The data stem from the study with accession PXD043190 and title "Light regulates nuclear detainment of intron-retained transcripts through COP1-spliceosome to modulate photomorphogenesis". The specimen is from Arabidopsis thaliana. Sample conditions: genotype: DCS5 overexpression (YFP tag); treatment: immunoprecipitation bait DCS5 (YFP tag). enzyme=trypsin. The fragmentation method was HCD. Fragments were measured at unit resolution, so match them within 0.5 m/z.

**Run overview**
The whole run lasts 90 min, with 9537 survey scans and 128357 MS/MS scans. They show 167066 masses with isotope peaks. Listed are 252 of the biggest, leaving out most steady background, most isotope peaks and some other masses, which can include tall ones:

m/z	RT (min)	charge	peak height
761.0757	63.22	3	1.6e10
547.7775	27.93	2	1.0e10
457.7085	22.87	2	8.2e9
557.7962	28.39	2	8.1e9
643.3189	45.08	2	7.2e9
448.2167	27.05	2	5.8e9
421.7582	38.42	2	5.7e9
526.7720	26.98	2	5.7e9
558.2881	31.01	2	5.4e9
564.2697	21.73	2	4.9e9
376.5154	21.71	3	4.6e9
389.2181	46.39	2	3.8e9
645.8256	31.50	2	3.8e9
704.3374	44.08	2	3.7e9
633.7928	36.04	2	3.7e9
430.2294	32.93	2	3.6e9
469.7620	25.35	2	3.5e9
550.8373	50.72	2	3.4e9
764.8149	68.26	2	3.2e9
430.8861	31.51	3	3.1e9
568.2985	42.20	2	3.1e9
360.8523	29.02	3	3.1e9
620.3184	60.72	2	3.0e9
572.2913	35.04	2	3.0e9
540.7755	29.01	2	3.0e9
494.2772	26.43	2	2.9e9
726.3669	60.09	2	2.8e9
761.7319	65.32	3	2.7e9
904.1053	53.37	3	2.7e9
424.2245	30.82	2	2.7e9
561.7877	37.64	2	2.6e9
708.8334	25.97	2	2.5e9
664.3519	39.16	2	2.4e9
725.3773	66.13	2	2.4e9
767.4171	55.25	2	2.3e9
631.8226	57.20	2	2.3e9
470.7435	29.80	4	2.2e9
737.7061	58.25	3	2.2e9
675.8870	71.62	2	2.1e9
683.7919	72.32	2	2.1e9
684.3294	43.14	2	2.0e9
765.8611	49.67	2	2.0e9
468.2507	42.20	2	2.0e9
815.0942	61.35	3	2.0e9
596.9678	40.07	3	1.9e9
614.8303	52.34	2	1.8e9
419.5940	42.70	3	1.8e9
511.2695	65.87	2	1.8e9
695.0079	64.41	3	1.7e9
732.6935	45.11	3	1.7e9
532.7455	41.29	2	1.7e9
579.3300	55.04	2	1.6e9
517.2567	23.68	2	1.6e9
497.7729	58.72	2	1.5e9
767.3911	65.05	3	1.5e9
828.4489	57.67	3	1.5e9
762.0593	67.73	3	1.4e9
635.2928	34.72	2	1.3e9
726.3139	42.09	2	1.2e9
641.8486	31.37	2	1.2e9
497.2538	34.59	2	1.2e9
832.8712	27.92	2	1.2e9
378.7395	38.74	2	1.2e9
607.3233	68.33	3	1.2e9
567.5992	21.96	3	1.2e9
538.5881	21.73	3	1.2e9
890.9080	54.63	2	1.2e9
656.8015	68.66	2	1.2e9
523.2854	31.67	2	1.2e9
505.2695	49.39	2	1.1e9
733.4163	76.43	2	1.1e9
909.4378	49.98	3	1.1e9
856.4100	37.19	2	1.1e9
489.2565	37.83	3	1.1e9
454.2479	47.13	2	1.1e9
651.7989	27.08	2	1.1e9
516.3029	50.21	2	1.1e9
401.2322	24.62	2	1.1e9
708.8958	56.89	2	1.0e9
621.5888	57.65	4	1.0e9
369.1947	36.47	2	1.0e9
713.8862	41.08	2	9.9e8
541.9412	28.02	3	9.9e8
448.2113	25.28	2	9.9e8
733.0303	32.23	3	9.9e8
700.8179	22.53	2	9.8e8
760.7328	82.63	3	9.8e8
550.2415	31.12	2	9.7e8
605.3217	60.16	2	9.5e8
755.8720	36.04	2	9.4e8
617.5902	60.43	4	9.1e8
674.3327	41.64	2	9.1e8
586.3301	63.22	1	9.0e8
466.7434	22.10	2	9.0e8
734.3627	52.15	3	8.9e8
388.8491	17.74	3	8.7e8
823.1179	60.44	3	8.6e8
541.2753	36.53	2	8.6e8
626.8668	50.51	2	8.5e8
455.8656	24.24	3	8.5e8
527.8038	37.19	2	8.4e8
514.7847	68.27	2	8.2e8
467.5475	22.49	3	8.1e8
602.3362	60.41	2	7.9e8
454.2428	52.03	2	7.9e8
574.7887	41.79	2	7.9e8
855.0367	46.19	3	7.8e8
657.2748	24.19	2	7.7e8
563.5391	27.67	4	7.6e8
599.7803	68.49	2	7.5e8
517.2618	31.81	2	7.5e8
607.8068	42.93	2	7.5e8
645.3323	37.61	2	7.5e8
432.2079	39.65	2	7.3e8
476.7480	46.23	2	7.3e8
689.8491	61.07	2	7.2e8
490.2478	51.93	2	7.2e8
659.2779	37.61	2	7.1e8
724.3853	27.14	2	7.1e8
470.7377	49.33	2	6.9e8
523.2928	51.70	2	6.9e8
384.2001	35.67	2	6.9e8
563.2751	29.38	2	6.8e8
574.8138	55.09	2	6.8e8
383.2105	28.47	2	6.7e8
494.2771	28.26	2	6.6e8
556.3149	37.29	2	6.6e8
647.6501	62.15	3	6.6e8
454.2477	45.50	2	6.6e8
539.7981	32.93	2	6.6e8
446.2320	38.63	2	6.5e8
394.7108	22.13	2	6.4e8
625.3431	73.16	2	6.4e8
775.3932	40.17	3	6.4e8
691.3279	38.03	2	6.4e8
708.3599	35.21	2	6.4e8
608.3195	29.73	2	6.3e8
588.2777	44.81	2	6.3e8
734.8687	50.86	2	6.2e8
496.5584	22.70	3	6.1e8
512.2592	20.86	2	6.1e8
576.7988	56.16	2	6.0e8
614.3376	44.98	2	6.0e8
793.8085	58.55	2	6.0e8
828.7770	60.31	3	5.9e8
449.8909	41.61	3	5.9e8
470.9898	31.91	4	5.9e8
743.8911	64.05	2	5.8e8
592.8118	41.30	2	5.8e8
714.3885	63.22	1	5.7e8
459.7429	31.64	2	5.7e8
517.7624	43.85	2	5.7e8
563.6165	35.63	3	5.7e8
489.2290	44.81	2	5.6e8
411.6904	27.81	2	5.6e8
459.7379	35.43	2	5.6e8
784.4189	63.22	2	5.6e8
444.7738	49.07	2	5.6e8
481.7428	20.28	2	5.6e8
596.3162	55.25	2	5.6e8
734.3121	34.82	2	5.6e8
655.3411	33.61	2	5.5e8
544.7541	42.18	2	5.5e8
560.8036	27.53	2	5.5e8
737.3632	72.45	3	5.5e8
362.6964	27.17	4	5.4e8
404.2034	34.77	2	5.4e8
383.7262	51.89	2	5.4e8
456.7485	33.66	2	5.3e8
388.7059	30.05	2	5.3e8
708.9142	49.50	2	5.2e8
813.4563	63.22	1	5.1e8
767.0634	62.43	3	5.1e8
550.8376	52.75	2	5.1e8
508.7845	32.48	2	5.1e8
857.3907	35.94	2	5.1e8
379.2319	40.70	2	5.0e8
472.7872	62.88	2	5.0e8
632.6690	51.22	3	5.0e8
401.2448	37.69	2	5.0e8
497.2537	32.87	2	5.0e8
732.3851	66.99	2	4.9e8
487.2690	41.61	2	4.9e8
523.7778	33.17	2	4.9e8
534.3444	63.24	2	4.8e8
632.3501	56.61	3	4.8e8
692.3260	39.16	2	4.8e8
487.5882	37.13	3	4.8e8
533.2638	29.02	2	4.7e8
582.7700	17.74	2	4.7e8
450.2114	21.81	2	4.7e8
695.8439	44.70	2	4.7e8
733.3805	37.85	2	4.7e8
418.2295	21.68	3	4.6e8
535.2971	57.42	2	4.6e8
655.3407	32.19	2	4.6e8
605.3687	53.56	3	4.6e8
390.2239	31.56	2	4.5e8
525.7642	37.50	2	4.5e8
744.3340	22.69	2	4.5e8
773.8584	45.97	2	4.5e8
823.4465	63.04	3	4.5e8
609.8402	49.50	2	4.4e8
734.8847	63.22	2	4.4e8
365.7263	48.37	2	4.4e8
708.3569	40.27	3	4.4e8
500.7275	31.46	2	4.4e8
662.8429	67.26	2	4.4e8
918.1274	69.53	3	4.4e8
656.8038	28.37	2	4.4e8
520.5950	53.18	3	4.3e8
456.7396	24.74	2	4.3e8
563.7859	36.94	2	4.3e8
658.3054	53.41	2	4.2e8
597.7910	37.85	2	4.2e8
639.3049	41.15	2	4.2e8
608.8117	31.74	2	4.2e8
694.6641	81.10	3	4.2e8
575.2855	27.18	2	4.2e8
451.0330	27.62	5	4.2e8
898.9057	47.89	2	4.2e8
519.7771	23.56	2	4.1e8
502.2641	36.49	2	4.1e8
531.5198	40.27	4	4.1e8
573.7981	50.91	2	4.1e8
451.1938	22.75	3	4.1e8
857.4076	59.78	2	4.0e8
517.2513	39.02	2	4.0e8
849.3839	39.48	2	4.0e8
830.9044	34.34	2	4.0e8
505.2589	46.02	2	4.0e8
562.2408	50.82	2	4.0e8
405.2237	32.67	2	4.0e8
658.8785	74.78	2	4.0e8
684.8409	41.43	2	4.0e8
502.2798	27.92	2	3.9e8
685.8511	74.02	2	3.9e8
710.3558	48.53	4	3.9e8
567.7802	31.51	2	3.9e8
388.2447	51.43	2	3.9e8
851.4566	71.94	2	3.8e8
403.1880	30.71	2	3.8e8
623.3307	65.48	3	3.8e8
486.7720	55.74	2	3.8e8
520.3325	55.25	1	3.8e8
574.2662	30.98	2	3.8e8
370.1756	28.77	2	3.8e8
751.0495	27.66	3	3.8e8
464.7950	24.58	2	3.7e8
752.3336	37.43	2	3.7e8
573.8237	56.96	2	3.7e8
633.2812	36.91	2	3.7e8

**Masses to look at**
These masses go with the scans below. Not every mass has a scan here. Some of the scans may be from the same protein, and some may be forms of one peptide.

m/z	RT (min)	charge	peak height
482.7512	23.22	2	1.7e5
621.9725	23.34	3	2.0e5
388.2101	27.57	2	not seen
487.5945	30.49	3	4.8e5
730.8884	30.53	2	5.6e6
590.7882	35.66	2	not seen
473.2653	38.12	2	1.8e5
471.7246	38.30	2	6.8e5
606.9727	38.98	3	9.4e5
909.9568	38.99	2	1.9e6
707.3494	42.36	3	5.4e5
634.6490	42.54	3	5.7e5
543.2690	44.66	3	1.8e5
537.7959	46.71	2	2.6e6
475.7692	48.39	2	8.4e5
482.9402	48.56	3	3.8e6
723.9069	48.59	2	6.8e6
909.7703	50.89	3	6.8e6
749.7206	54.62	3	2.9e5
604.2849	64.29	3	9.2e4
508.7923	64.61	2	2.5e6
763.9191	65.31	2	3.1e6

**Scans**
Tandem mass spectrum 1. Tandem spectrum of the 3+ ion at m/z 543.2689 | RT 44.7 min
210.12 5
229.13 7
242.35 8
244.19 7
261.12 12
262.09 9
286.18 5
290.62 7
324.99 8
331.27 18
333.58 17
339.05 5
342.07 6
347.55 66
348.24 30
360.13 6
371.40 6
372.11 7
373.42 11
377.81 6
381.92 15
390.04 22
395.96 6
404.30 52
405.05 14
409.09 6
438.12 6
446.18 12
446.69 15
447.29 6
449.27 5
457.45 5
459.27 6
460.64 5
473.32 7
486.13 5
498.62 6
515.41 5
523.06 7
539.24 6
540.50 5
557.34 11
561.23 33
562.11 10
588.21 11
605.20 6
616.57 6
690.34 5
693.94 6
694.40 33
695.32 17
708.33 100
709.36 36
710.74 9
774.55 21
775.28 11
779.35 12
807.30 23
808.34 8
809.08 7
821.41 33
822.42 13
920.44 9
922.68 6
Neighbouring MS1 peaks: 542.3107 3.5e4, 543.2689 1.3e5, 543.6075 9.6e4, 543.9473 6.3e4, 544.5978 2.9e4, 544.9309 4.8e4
Ranked matches: {"DRHNGNLLFDDVGR": 0.99}
Assignments: a2 (244.19), y3 (331.27), b6²⁺ (347.55), b7²⁺ (404.30), b3 (409.09), y4 (446.18), y5 (561.23), y5+i (562.11), b6 (694.40), b6+i (695.32), y6 (708.33), y6+i (709.36), b7 (807.30), b7+i (808.34), y7 (821.41), y7+i (822.42), b8 (920.44)

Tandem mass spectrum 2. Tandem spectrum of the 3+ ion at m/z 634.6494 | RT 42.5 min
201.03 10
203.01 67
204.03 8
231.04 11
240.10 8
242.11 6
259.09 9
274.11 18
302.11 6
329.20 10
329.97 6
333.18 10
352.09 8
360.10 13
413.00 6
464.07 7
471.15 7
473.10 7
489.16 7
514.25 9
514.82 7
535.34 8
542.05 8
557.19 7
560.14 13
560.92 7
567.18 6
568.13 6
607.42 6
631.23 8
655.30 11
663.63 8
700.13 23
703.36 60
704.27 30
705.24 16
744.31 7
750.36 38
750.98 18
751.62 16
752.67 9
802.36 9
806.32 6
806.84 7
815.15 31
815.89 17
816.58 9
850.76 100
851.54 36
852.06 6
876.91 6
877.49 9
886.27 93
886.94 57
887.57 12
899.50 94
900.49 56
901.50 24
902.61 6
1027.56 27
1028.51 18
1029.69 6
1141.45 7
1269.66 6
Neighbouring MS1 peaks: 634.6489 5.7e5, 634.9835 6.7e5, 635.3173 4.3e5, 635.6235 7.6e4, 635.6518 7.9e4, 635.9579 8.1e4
Ranked matches: {"MAAETEEIKPVPAAMGEK": 0.99}
Assignments: b2 (203.01), y2-NH3 (259.09), b3 (274.11), y3 (333.18), y7²⁺ (352.09), y4 (464.07), y10²⁺ (514.25), y5 (535.34), y13²⁺ (700.13), y7 (703.36), y7+i (704.27), b7-H2O (744.31), y14²⁺ (750.36), y8 (802.36), y15²⁺ (815.15), y16²⁺ (850.76), y17-H2O²⁺ (876.91), y17²⁺ (886.27), y9 (899.50), y9+i (900.49), y10 (1027.56), y10+i (1028.51), y12 (1269.66)

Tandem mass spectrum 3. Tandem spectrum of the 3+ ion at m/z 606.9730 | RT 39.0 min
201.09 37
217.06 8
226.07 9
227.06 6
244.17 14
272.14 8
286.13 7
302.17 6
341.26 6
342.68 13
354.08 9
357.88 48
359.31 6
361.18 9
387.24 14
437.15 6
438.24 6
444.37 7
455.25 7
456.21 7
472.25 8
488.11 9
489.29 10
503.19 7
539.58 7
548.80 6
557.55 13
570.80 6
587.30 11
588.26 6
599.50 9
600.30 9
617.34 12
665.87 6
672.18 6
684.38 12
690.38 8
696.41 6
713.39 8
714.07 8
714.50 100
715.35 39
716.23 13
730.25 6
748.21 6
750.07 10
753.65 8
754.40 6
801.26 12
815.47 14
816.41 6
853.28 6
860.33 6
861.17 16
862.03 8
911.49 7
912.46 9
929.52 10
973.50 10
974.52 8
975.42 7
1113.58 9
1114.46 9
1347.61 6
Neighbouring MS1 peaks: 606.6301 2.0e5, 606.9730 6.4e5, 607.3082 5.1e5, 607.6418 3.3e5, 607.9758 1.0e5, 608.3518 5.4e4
Ranked matches: {"TVTGIDTSDNTPQQTIK": 0.99}
Assignments: b2 (201.09), b3 (302.17), b4-H2O (341.26), y6²⁺ (357.88), b4 (359.31), y3 (361.18), y8-H2O²⁺ (456.21), b5 (472.25), y4 (489.29), b6 (587.30), y5 (617.34), y6-H2O (696.41), y6 (714.50), y6+i (715.35), y7 (815.47), y7+i (816.41), y8-H2O (911.49), y8-NH3 (912.46), y8 (929.52), y10-H2O (1113.58), y12 (1347.61)

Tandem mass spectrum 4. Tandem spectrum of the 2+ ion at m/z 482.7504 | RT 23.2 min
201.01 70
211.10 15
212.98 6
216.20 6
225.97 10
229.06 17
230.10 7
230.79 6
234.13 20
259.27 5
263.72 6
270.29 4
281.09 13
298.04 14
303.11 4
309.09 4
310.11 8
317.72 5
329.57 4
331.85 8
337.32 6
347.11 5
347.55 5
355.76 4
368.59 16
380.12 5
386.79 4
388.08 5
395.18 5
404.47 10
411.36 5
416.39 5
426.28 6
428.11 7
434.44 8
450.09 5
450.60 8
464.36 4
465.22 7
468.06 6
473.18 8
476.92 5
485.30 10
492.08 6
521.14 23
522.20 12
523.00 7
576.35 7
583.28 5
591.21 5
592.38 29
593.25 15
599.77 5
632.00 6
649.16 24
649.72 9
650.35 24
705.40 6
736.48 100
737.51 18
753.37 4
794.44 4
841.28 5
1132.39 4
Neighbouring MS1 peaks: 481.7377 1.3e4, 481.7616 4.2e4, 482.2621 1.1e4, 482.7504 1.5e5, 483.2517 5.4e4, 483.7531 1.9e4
Ranked matches: {"EVSGASSLSK": 0.99}
Assignments: a2 (201.01), b2-H2O (211.10), y2-H2O (216.20), b2 (229.06), y2 (234.13), b3-H2O (298.04), y3 (347.11), y8²⁺ (368.59), b5-H2O (426.28), y4 (434.44), y5 (521.14), y6 (592.38), y6+i (593.25), y7 (649.16), y8 (736.48), y8+i (737.51)

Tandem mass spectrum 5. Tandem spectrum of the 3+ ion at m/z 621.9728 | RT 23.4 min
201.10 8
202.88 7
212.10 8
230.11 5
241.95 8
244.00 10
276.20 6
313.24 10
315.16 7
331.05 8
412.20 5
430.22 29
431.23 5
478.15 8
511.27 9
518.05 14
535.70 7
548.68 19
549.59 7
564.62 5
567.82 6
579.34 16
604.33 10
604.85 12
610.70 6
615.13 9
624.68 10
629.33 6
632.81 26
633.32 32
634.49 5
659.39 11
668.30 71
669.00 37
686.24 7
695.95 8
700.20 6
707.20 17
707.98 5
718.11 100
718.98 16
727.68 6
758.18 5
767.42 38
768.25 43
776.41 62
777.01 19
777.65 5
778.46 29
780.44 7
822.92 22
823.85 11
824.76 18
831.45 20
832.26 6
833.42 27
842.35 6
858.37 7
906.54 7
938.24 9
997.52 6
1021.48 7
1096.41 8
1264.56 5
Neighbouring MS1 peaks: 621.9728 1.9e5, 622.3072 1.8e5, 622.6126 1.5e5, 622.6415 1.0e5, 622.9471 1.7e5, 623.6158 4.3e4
Ranked matches: {"TTQVVAGGEDKAQTSSER": 0.99}
Assignments: b3-H2O (313.24), b3 (331.05), b4-H2O (412.20), b4 (430.22), b4+i (431.23), y4 (478.15), y9²⁺ or b5-H2O (511.27), y5 (579.34), y11²⁺ (604.33), a7 (629.33), y12²⁺ (632.81), y13-H2O²⁺ (659.39), y13²⁺ (668.30), y6 (707.20), y14²⁺ (718.11), y15²⁺ (767.42), y7 (778.46), y16²⁺ (831.45), y8 (906.54), y9 (1021.48), y12 (1264.56)

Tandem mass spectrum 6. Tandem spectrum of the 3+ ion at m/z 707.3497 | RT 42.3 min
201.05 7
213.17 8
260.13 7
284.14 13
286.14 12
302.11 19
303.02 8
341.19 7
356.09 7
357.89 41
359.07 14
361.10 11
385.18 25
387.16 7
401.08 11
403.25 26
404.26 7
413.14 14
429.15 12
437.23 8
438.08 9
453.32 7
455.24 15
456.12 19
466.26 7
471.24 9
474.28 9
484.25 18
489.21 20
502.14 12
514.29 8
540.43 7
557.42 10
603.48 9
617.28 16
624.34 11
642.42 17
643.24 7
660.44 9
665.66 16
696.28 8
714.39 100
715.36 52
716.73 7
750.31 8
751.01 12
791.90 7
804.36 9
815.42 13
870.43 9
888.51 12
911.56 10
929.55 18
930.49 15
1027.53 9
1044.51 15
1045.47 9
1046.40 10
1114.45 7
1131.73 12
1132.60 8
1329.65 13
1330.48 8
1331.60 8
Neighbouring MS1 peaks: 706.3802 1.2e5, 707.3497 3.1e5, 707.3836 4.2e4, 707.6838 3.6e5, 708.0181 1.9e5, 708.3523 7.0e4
Against scan 3, the neutral mass is about 301.13 Da heavier. Recurring here: scan 3's y3, y4, y5, y6, y6²⁺, y7 and y8. Shifted by that mass: scan 3's b2 to 502.14 (b5 here), b4 to 660.44 (b7 here), b6 to 888.51 (b9 here).
Ranked matches: {"TAETVTGIDTSDNTPQQTIK": 0.99}
Assignments: y2 (260.13), b3-H2O (284.14), b3 (302.11), y6²⁺ (357.89), y3 (361.10), b4-H2O (385.18), b8²⁺ (387.16), b4 (403.25), b4+i (404.26), y4-H2O (471.24), a5 (474.28), b5-H2O (484.25), y4 (489.21), b5 (502.14), y10-H2O²⁺ (557.42), y5 (617.28), b7-H2O (642.42), b7-H2O+i (643.24), b7 (660.44), y6-H2O (696.28), y6 (714.39), y6+i (715.36), y7 (815.42), b9-H2O (870.43), b9 (888.51), y8-H2O (911.56), y8 (929.55), y9-NH3 (1027.53), y9 (1044.51), y9+i (1045.47), y10-NH3 (1114.45), y10 (1131.73), y10+i (1132.60)

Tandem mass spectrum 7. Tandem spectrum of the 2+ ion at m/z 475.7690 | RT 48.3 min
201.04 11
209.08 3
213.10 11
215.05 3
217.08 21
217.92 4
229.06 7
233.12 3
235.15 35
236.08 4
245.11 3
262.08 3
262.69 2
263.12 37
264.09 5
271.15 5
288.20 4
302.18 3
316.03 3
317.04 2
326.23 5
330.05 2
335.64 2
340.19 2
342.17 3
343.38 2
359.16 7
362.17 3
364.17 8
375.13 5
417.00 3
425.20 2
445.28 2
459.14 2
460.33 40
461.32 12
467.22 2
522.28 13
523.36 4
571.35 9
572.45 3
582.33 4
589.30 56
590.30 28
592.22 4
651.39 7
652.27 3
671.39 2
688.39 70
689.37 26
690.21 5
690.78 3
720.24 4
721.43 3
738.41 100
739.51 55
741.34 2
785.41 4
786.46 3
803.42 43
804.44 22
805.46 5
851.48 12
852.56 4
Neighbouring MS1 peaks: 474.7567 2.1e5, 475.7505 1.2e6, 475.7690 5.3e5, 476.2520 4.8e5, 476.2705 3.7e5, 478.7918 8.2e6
Ranked matches: unidentified

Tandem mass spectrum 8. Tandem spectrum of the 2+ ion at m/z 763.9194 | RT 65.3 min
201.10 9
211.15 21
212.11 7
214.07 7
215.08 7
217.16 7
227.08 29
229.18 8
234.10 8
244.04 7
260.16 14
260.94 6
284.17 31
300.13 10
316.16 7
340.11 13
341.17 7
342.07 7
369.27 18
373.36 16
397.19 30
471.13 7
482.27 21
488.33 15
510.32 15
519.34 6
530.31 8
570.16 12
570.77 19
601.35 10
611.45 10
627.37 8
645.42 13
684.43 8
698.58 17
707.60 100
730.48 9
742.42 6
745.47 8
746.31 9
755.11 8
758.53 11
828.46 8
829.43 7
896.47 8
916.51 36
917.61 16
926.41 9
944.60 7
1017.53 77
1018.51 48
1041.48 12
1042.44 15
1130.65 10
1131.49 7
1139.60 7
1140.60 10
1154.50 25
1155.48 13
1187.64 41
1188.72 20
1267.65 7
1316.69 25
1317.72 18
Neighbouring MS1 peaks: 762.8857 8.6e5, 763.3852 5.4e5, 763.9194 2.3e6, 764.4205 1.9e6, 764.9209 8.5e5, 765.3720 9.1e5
Ranked matches: {"LPEGITGEELDIIK": 0.99}
Assignments: b2 (211.15), y2 (260.16), b3 (340.11), a4 (369.27), y3 (373.36), b4 (397.19), a5 (482.27), y4 (488.33), b5 (510.32), y5 (601.35), b6 (611.45), y13²⁺ (707.60), y6 (730.48), precursor-H2O²⁺ (755.11), y8 (916.51), y8+i (917.61), b9 (926.41), y9 (1017.53), y9+i (1018.51), y10 (1130.65), y10+i (1131.49), b11 (1154.50), b11+i (1155.48), y11 (1187.64), y11+i (1188.72), b12 (1267.65), y12 (1316.69), y12+i (1317.72)

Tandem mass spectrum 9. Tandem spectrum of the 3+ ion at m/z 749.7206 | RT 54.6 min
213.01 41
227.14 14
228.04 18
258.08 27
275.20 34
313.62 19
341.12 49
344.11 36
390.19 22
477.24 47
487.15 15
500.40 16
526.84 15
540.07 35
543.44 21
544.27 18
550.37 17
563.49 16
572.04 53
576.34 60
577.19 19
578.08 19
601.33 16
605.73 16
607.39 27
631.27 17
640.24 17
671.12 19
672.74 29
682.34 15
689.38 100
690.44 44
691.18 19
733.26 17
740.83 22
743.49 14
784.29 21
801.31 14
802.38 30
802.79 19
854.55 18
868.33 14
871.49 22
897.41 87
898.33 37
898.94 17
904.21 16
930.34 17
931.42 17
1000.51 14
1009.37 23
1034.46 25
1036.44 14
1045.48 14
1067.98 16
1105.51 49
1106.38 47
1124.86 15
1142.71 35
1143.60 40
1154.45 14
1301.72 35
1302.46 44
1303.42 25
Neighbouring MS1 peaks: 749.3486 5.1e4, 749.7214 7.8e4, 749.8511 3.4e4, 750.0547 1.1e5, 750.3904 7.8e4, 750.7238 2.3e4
Ranked matches: {"LKEENGLSYAPDQILVSN[+0.9840]GAK": 0.95}
Assignments: y3 (275.20), y4 (390.19), y5 (477.24), b4 (500.40), y11²⁺ (572.04), y6 (576.34), y6+i (577.19), y12²⁺ (607.39), y7 (689.38), y7+i (690.44), b7 (784.29), y8 (802.38), b8 (871.49), b9 (1034.46), y10 (1045.48), y20²⁺ (1067.98), b10 (1105.51), y11 (1142.71)

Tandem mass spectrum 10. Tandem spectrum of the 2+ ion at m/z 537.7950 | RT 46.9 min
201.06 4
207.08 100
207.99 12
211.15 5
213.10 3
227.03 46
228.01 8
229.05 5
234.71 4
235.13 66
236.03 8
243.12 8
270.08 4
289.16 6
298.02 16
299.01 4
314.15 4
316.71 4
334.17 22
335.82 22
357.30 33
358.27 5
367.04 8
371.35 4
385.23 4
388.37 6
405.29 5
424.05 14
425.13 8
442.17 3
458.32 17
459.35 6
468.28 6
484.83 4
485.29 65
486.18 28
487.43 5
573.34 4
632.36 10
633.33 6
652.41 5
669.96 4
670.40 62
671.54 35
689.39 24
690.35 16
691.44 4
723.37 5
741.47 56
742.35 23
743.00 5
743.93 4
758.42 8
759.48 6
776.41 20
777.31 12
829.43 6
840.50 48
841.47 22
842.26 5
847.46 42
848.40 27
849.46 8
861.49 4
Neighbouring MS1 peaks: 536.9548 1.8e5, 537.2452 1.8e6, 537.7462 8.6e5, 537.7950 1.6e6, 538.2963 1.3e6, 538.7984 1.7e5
Ranked matches: {"SFVAPDTPLK": 0.40, "SFVPADTPLK": 0.35}
Two adjacent residues could be the other way round.
Assignments for the first candidate: a2 (207.08), b2 (235.13), y2-NH3 (243.12), b3 (334.17), y6²⁺ (335.82), y3 (357.30), y3+i (358.27), y7²⁺ (371.35), b4 (405.29), y4 (458.32), y4+i (459.35), y5 (573.34), y6-H2O (652.41), y6 (670.40), y6+i (671.54), y7-H2O (723.37), y7 (741.47), y7+i (742.35), y8 (840.50), y8+i (841.47)

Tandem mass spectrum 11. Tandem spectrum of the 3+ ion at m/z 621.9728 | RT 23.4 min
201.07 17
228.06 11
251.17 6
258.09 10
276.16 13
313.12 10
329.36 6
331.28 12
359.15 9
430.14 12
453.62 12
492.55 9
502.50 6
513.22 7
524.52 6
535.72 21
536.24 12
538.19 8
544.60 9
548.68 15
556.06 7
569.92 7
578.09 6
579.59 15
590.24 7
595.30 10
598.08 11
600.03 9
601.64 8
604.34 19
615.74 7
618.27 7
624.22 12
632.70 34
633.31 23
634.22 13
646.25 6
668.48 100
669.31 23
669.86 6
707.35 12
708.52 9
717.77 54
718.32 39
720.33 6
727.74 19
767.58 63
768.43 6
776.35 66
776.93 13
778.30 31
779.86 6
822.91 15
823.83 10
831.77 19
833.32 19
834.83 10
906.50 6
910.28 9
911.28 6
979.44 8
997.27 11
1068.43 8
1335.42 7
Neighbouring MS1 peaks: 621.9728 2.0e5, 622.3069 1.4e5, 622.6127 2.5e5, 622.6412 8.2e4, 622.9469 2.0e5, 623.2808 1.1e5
The same precursor as scan 5 and at about the same time. Recurring here: that scan's y7, y8, y11²⁺, y12²⁺, y13²⁺, y14²⁺, y15²⁺ and y16²⁺.
Ranked matches: {"TTQVVAGGEDKAQTSSER": 0.99}
Assignments: b3-H2O (313.12), b7²⁺ (329.36), b3 (331.28), b4 (430.14), y9-H2O²⁺ (502.50), b12²⁺ (579.59), y11-H2O²⁺ (595.30), y11²⁺ (604.34), y12²⁺ (632.70), y13²⁺ (668.48), y6 (707.35), y14²⁺ (717.77), y15²⁺ (767.58), y7 (778.30), y16²⁺ (831.77), y8 (906.50)

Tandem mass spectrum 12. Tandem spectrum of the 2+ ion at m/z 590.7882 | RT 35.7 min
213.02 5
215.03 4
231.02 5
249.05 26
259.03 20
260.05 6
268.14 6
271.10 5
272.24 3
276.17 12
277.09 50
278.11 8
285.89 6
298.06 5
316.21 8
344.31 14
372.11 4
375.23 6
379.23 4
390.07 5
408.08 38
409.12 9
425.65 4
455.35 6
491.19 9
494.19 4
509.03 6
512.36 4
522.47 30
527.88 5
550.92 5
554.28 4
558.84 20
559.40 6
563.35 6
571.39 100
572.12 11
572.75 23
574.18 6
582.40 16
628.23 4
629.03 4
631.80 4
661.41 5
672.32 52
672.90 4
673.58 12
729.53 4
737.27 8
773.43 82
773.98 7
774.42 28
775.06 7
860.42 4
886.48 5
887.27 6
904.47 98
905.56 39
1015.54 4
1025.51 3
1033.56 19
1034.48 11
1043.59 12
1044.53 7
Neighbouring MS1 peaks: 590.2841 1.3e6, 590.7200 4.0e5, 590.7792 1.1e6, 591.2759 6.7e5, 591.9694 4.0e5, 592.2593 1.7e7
Ranked matches: {"M[+15.9949]EMTTPVVTR": 0.99}
Assignments: a2 (249.05), b2-H2O (259.03), y2 (276.17), b2 (277.09), y3 (375.23), b3-H2O (390.07), b3 (408.08), b3+i (409.12), b4-H2O (491.19), y5-NH3 (554.28), y5 (571.39), y6 (672.32), y7 (773.43), y8-H2O (886.48), y8 (904.47), y8+i (905.56), y9-H2O (1015.54), y9 (1033.56), y9+i (1034.48)

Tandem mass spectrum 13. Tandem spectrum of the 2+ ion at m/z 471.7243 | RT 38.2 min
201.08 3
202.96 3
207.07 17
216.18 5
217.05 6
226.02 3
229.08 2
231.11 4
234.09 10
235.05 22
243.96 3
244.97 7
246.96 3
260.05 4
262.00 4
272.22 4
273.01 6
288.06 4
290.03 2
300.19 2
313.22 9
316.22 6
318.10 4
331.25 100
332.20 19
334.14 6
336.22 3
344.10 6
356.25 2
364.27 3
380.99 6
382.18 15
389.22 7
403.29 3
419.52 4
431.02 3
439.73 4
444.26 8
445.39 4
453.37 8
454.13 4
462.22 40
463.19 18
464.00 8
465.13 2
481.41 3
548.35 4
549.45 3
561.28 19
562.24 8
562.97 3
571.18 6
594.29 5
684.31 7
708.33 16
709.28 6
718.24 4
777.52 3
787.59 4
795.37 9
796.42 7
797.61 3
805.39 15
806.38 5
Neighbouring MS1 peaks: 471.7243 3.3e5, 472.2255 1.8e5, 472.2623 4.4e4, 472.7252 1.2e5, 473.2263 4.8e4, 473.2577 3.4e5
Ranked matches: {"M[+15.9949]SFVMPSK": 0.99}
Assignments: a2 (207.07), y2 (234.09), b2 (235.05), y3-H2O (313.22), y3 (331.25), b3 (382.18), y4-H2O (444.26), y4 (462.22), y5 (561.28), y5+i (562.24), b5-H2O (594.29), y6 (708.33), y7 (795.37)

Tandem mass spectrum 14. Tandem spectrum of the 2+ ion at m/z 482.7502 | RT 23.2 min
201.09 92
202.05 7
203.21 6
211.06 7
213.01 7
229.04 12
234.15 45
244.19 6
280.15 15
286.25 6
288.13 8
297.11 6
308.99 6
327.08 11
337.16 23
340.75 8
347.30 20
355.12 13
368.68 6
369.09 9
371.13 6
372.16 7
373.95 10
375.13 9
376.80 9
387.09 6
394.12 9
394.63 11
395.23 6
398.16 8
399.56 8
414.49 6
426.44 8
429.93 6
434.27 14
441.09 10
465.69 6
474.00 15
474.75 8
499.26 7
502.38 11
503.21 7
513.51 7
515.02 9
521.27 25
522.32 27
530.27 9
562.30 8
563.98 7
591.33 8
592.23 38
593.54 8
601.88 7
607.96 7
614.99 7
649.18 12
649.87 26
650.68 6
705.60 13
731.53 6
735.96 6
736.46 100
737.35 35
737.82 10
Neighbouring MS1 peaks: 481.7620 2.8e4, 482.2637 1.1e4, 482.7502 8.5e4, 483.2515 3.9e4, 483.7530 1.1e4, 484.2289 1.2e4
Same precursor as scan 4 and at about the same time. Shared peaks include that scan's b2, y2, y3, y4, y5, y6, y7 and y8.
Ranked matches: {"EVSGASSLSK": 0.99}
Assignments: a2 (201.09), b2-H2O (211.06), b2 (229.04), y2 (234.15), a3 (288.13), y3 (347.30), b4-H2O (355.12), y4 (434.27), precursor-H2O²⁺ (474.00), y5 (521.27), y6 (592.23), y7 (649.18), b8 (731.53), y8 (736.46), y8+i (737.35)

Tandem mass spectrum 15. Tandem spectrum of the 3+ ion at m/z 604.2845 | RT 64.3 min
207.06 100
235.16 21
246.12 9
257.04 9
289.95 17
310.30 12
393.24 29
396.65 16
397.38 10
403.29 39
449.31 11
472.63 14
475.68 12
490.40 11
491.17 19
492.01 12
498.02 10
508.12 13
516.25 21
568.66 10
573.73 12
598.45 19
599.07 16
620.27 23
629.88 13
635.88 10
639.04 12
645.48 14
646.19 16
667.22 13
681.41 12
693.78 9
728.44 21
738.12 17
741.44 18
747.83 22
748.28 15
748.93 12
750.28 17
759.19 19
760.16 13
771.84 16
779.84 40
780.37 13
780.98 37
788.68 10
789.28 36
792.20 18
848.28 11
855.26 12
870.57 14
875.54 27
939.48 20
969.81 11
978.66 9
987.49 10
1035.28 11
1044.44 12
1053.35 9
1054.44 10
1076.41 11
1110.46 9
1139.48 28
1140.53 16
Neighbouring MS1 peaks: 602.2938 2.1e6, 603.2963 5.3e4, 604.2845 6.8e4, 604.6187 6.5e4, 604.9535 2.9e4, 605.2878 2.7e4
Ranked matches: {"AYQDGHSIFM[+15.9949]ELIDR": 0.99}
Assignments: a2 (207.06), b2 (235.16), y2 (289.95), y3 (403.29), y4 (516.25), precursor-H2O³⁺ (598.45), y10²⁺ (639.04), y5 (645.48), y11²⁺ (667.22), b7 (759.19), y13-H2O²⁺ (779.84), y13²⁺ (789.28), y6 (792.20), y14²⁺ (870.57), y7 (939.48), y9 (1139.48), y9+i (1140.53)

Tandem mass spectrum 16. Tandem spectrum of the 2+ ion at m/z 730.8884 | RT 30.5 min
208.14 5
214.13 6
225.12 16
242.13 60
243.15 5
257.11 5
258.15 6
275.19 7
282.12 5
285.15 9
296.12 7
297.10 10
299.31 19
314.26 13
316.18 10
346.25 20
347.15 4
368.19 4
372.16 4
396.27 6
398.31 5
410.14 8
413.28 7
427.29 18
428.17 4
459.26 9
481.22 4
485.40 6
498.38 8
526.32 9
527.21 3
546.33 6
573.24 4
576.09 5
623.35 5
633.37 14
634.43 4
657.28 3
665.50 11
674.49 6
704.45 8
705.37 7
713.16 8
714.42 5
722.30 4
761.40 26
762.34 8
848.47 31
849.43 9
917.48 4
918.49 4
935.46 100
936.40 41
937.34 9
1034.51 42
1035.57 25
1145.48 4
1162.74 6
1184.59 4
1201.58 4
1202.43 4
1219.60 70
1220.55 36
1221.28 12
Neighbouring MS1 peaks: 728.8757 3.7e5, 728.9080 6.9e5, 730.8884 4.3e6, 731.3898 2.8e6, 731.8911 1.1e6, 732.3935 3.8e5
Ranked matches: {"LQGQVSSGASSIAQK": 0.99}
Assignments: a2 (214.13), b2-NH3 (225.12), b2 (242.13), y2-H2O (257.11), y2-NH3 (258.15), y2 (275.19), b3-NH3 (282.12), b3 (299.31), y3 (346.25), b4-NH3 (410.14), b4 (427.29), b4+i (428.17), y4 (459.26), a5 (498.38), b5 (526.32), b5+i (527.21), y5 (546.33), y6 (633.37), y6+i (634.43), y14-H2O²⁺ (665.50), y14²⁺ (674.49), y7 (704.45), y8 (761.40), y8+i (762.34), y9 (848.47), y9+i (849.43), y10-H2O (917.48), y10 (935.46), y10+i (936.40), y11 (1034.51), y11+i (1035.57), y12-NH3 (1145.48), y12 (1162.74), y13-H2O (1201.58), y13 (1219.60), y13+i (1220.55)

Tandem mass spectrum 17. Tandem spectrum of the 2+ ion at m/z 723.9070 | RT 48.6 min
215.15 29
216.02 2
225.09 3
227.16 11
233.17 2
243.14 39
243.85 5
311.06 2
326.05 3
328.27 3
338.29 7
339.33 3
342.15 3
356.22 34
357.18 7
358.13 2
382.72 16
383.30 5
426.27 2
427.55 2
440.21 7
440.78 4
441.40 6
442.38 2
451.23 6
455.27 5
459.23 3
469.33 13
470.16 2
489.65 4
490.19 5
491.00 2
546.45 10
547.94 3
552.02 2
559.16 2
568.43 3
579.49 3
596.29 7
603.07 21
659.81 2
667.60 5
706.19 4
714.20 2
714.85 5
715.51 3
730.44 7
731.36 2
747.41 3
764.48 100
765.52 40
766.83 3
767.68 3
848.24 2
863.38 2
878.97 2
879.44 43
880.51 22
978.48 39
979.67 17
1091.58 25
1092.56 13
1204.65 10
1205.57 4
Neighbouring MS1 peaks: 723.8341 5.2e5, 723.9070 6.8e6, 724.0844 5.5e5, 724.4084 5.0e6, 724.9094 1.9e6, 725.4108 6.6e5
Ranked matches: {"EIILVDPAHNAVR": 0.99}
Assignments: a2 (215.15), b2-H2O (225.09), b2 (243.14), b3-H2O (338.29), b3 (356.22), b3+i (357.18), y7²⁺ (382.72), y8²⁺ (440.21), b4-H2O (451.23), y4 (459.23), b4 (469.33), b4+i (470.16), y10²⁺ (546.45), b5 (568.43), y5 (596.29), y11²⁺ (603.07), precursor-H2O²⁺ (714.85), y7-NH3 (747.41), y7 (764.48), y7+i (765.52), y8 (879.44), y8+i (880.51), y9 (978.48), y9+i (979.67), y10 (1091.58), y10+i (1092.56), y11 (1204.65), y11+i (1205.57)

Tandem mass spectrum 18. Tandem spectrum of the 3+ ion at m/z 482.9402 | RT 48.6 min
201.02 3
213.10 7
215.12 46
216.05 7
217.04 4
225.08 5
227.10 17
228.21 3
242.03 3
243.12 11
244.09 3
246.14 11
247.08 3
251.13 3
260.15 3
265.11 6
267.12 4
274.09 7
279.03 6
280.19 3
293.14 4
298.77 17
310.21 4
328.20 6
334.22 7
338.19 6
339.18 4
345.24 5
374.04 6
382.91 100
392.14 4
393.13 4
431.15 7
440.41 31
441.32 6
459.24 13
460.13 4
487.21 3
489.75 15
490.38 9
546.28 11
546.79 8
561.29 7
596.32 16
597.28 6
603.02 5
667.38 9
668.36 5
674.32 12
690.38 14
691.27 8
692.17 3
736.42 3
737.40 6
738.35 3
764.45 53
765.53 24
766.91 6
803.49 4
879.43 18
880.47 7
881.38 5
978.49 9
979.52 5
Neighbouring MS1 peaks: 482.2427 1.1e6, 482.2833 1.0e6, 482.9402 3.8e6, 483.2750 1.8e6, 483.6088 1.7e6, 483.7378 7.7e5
Same neutral mass as scan 17, in a different charge state and at about the same time. Recurring here: that scan's y5, y7, y7²⁺, y8, y8²⁺, y9, y10²⁺ and y11²⁺.
Ranked matches: {"EIILVDPAHNAVR": 0.99}
Assignments: a2 (215.12), b2-H2O (225.08), b2 (243.12), y2 (274.09), y5²⁺ (298.77), y6²⁺ (334.22), b3-H2O (338.19), y3 (345.24), y7²⁺ (382.91), y8²⁺ (440.41), y4 (459.24), y4+i (460.13), y9²⁺ (489.75), y10²⁺ (546.28), y5 (596.32), y5+i (597.28), y11²⁺ (603.02), y6 (667.38), y6+i (668.36), y7 (764.45), y7+i (765.53), y8 (879.43), y8+i (880.47), y9 (978.49), y9+i (979.52)

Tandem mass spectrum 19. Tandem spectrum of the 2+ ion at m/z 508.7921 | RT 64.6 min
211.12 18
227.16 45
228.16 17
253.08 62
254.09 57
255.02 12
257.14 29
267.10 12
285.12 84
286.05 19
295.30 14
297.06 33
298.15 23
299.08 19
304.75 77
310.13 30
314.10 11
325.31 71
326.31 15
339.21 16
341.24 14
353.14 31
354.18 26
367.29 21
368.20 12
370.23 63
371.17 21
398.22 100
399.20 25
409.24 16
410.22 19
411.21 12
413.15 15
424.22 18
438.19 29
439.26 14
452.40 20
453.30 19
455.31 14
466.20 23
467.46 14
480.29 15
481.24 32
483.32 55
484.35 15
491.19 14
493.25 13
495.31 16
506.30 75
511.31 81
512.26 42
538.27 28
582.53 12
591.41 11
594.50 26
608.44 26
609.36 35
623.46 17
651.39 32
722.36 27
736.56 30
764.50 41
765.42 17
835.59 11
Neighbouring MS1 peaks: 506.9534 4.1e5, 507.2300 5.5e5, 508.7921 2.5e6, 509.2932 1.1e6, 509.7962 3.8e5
Ranked matches: {"IIGGGLPVGAY": 0.99}
Assignments: b2 (227.16), y2 (253.08), y3 (310.13), b4 (341.24), b5 (398.22), b5+i (399.20), y4 (409.24), b6-H2O (493.25), y5 (506.30), b6 (511.31), b7 (608.44), b9 (764.50), b9+i (765.42), b10 (835.59)

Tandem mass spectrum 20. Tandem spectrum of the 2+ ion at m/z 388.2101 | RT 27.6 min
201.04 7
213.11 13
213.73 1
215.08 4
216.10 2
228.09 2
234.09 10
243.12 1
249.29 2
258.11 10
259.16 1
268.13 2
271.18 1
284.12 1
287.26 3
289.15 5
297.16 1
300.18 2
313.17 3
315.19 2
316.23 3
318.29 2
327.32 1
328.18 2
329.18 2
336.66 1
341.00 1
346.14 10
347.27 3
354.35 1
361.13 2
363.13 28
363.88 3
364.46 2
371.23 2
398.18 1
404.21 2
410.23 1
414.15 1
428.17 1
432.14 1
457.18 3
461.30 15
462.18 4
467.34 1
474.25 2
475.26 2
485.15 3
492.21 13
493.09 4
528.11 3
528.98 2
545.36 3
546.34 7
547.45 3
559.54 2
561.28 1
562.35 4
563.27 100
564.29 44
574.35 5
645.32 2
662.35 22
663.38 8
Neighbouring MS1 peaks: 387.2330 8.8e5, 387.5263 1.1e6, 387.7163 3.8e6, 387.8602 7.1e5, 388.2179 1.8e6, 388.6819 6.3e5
Ranked matches: {"LVAEGMR": 0.75}
Assignments: b2 (213.11), y2-NH3 (289.15), y3-NH3 (346.14), y3 (363.13), y4-H2O (474.25), y4 (492.21), y4+i (493.09), y5 (563.27), y5+i (564.29), y6-NH3 (645.32), y6 (662.35), y6+i (663.38)

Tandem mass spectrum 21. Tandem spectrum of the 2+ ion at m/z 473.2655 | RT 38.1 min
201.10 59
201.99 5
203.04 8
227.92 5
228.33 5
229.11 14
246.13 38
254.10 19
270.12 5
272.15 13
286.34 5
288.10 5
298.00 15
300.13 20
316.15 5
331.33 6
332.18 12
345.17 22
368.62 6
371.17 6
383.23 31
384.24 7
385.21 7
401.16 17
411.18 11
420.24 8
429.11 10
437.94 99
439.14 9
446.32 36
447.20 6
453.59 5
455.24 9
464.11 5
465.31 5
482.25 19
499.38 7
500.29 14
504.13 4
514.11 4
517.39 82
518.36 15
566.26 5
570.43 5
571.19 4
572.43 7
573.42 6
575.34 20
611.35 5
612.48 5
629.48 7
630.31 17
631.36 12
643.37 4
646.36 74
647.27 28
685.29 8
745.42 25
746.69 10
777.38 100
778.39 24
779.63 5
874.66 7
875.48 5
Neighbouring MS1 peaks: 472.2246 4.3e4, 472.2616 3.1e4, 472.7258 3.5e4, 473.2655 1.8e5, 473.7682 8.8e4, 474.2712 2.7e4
Ranked matches: {"EADIATVVK": 0.99}
Assignments: b2 (201.10), y2-NH3 (229.11), y2 (246.13), a3 (288.10), b3-H2O (298.00), b3 (316.15), y3 (345.17), a4 (401.16), b4-H2O (411.18), b4 (429.11), y4 (446.32), y4+i (447.20), b5-H2O (482.25), y5-H2O (499.38), b5 (500.29), y5 (517.39), y5+i (518.36), y6-H2O (612.48), y6 (630.31), y7 (745.42)

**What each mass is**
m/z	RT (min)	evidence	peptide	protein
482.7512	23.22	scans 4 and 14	EVSGASSLSK	At5g45510
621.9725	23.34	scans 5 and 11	TTQVVAGGEDKAQTSSER	At5g45510
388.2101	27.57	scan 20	LVAEGMR (uncertain)	At1g14650, if the peptide is right
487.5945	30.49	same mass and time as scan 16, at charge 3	LQGQVSSGASSIAQK	PAT
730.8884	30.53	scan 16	LQGQVSSGASSIAQK	PAT
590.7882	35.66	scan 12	M[+15.9949]EMTTPVVTR	At3g10130
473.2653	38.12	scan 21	EADIATVVK	CLMP1
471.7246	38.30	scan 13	M[+15.9949]SFVMPSK	At3g10130
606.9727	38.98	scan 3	TVTGIDTSDNTPQQTIK	At1g68590
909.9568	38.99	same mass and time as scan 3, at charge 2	TVTGIDTSDNTPQQTIK	At1g68590
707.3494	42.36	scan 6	TAETVTGIDTSDNTPQQTIK	At1g68590
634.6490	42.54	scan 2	MAAETEEIKPVPAAMGEK	At5g45510
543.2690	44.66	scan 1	DRHNGNLLFDDVGR	PI4KA1 (or a close relative)
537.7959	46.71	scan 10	SFVAPDTPLK (only a guess)	-
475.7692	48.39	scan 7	unlabelled	-
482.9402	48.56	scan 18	EIILVDPAHNAVR	RPL15A (or a close relative)
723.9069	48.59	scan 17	EIILVDPAHNAVR	RPL15A (or a close relative)
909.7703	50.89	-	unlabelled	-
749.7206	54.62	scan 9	LKEENGLSYAPDQILVSN[+0.9840]GAK	PAT
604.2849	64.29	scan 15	AYQDGHSIFM[+15.9949]ELIDR	At5g45510
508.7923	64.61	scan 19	IIGGGLPVGAY	GSA2 (or a close relative)
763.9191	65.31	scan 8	LPEGITGEELDIIK	At1g14650

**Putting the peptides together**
- Scans 2, 4, 5, 11, 14 and 15: 4 peptides of Probable disease resistance protein At5g45510 (At5g45510, Q8VZC7). These scans cover residues 7-24, 205-222, 523-537 and 682-691 of its 1222 residues.
- Scans 3 and 6: 2 peptides of Small ribosomal subunit protein cS23z (At1g68590, Q9SX22). These scans cover residues 56-75 of its 166 residues.
- Scans 9 and 16: 2 peptides of Bifunctional aspartate aminotransferase and glutamate/aspartate-prephenate aminotransferase (PAT, Q9SIE1). These scans cover residues 149-169 and 331-345 of its 475 residues.
- Scans 12 and 13: 2 peptides of Heme-binding-like protein At3g10130, chloroplastic (At3g10130, Q9SR77). These scans cover residues 175-184 and 212-219 of its 309 residues.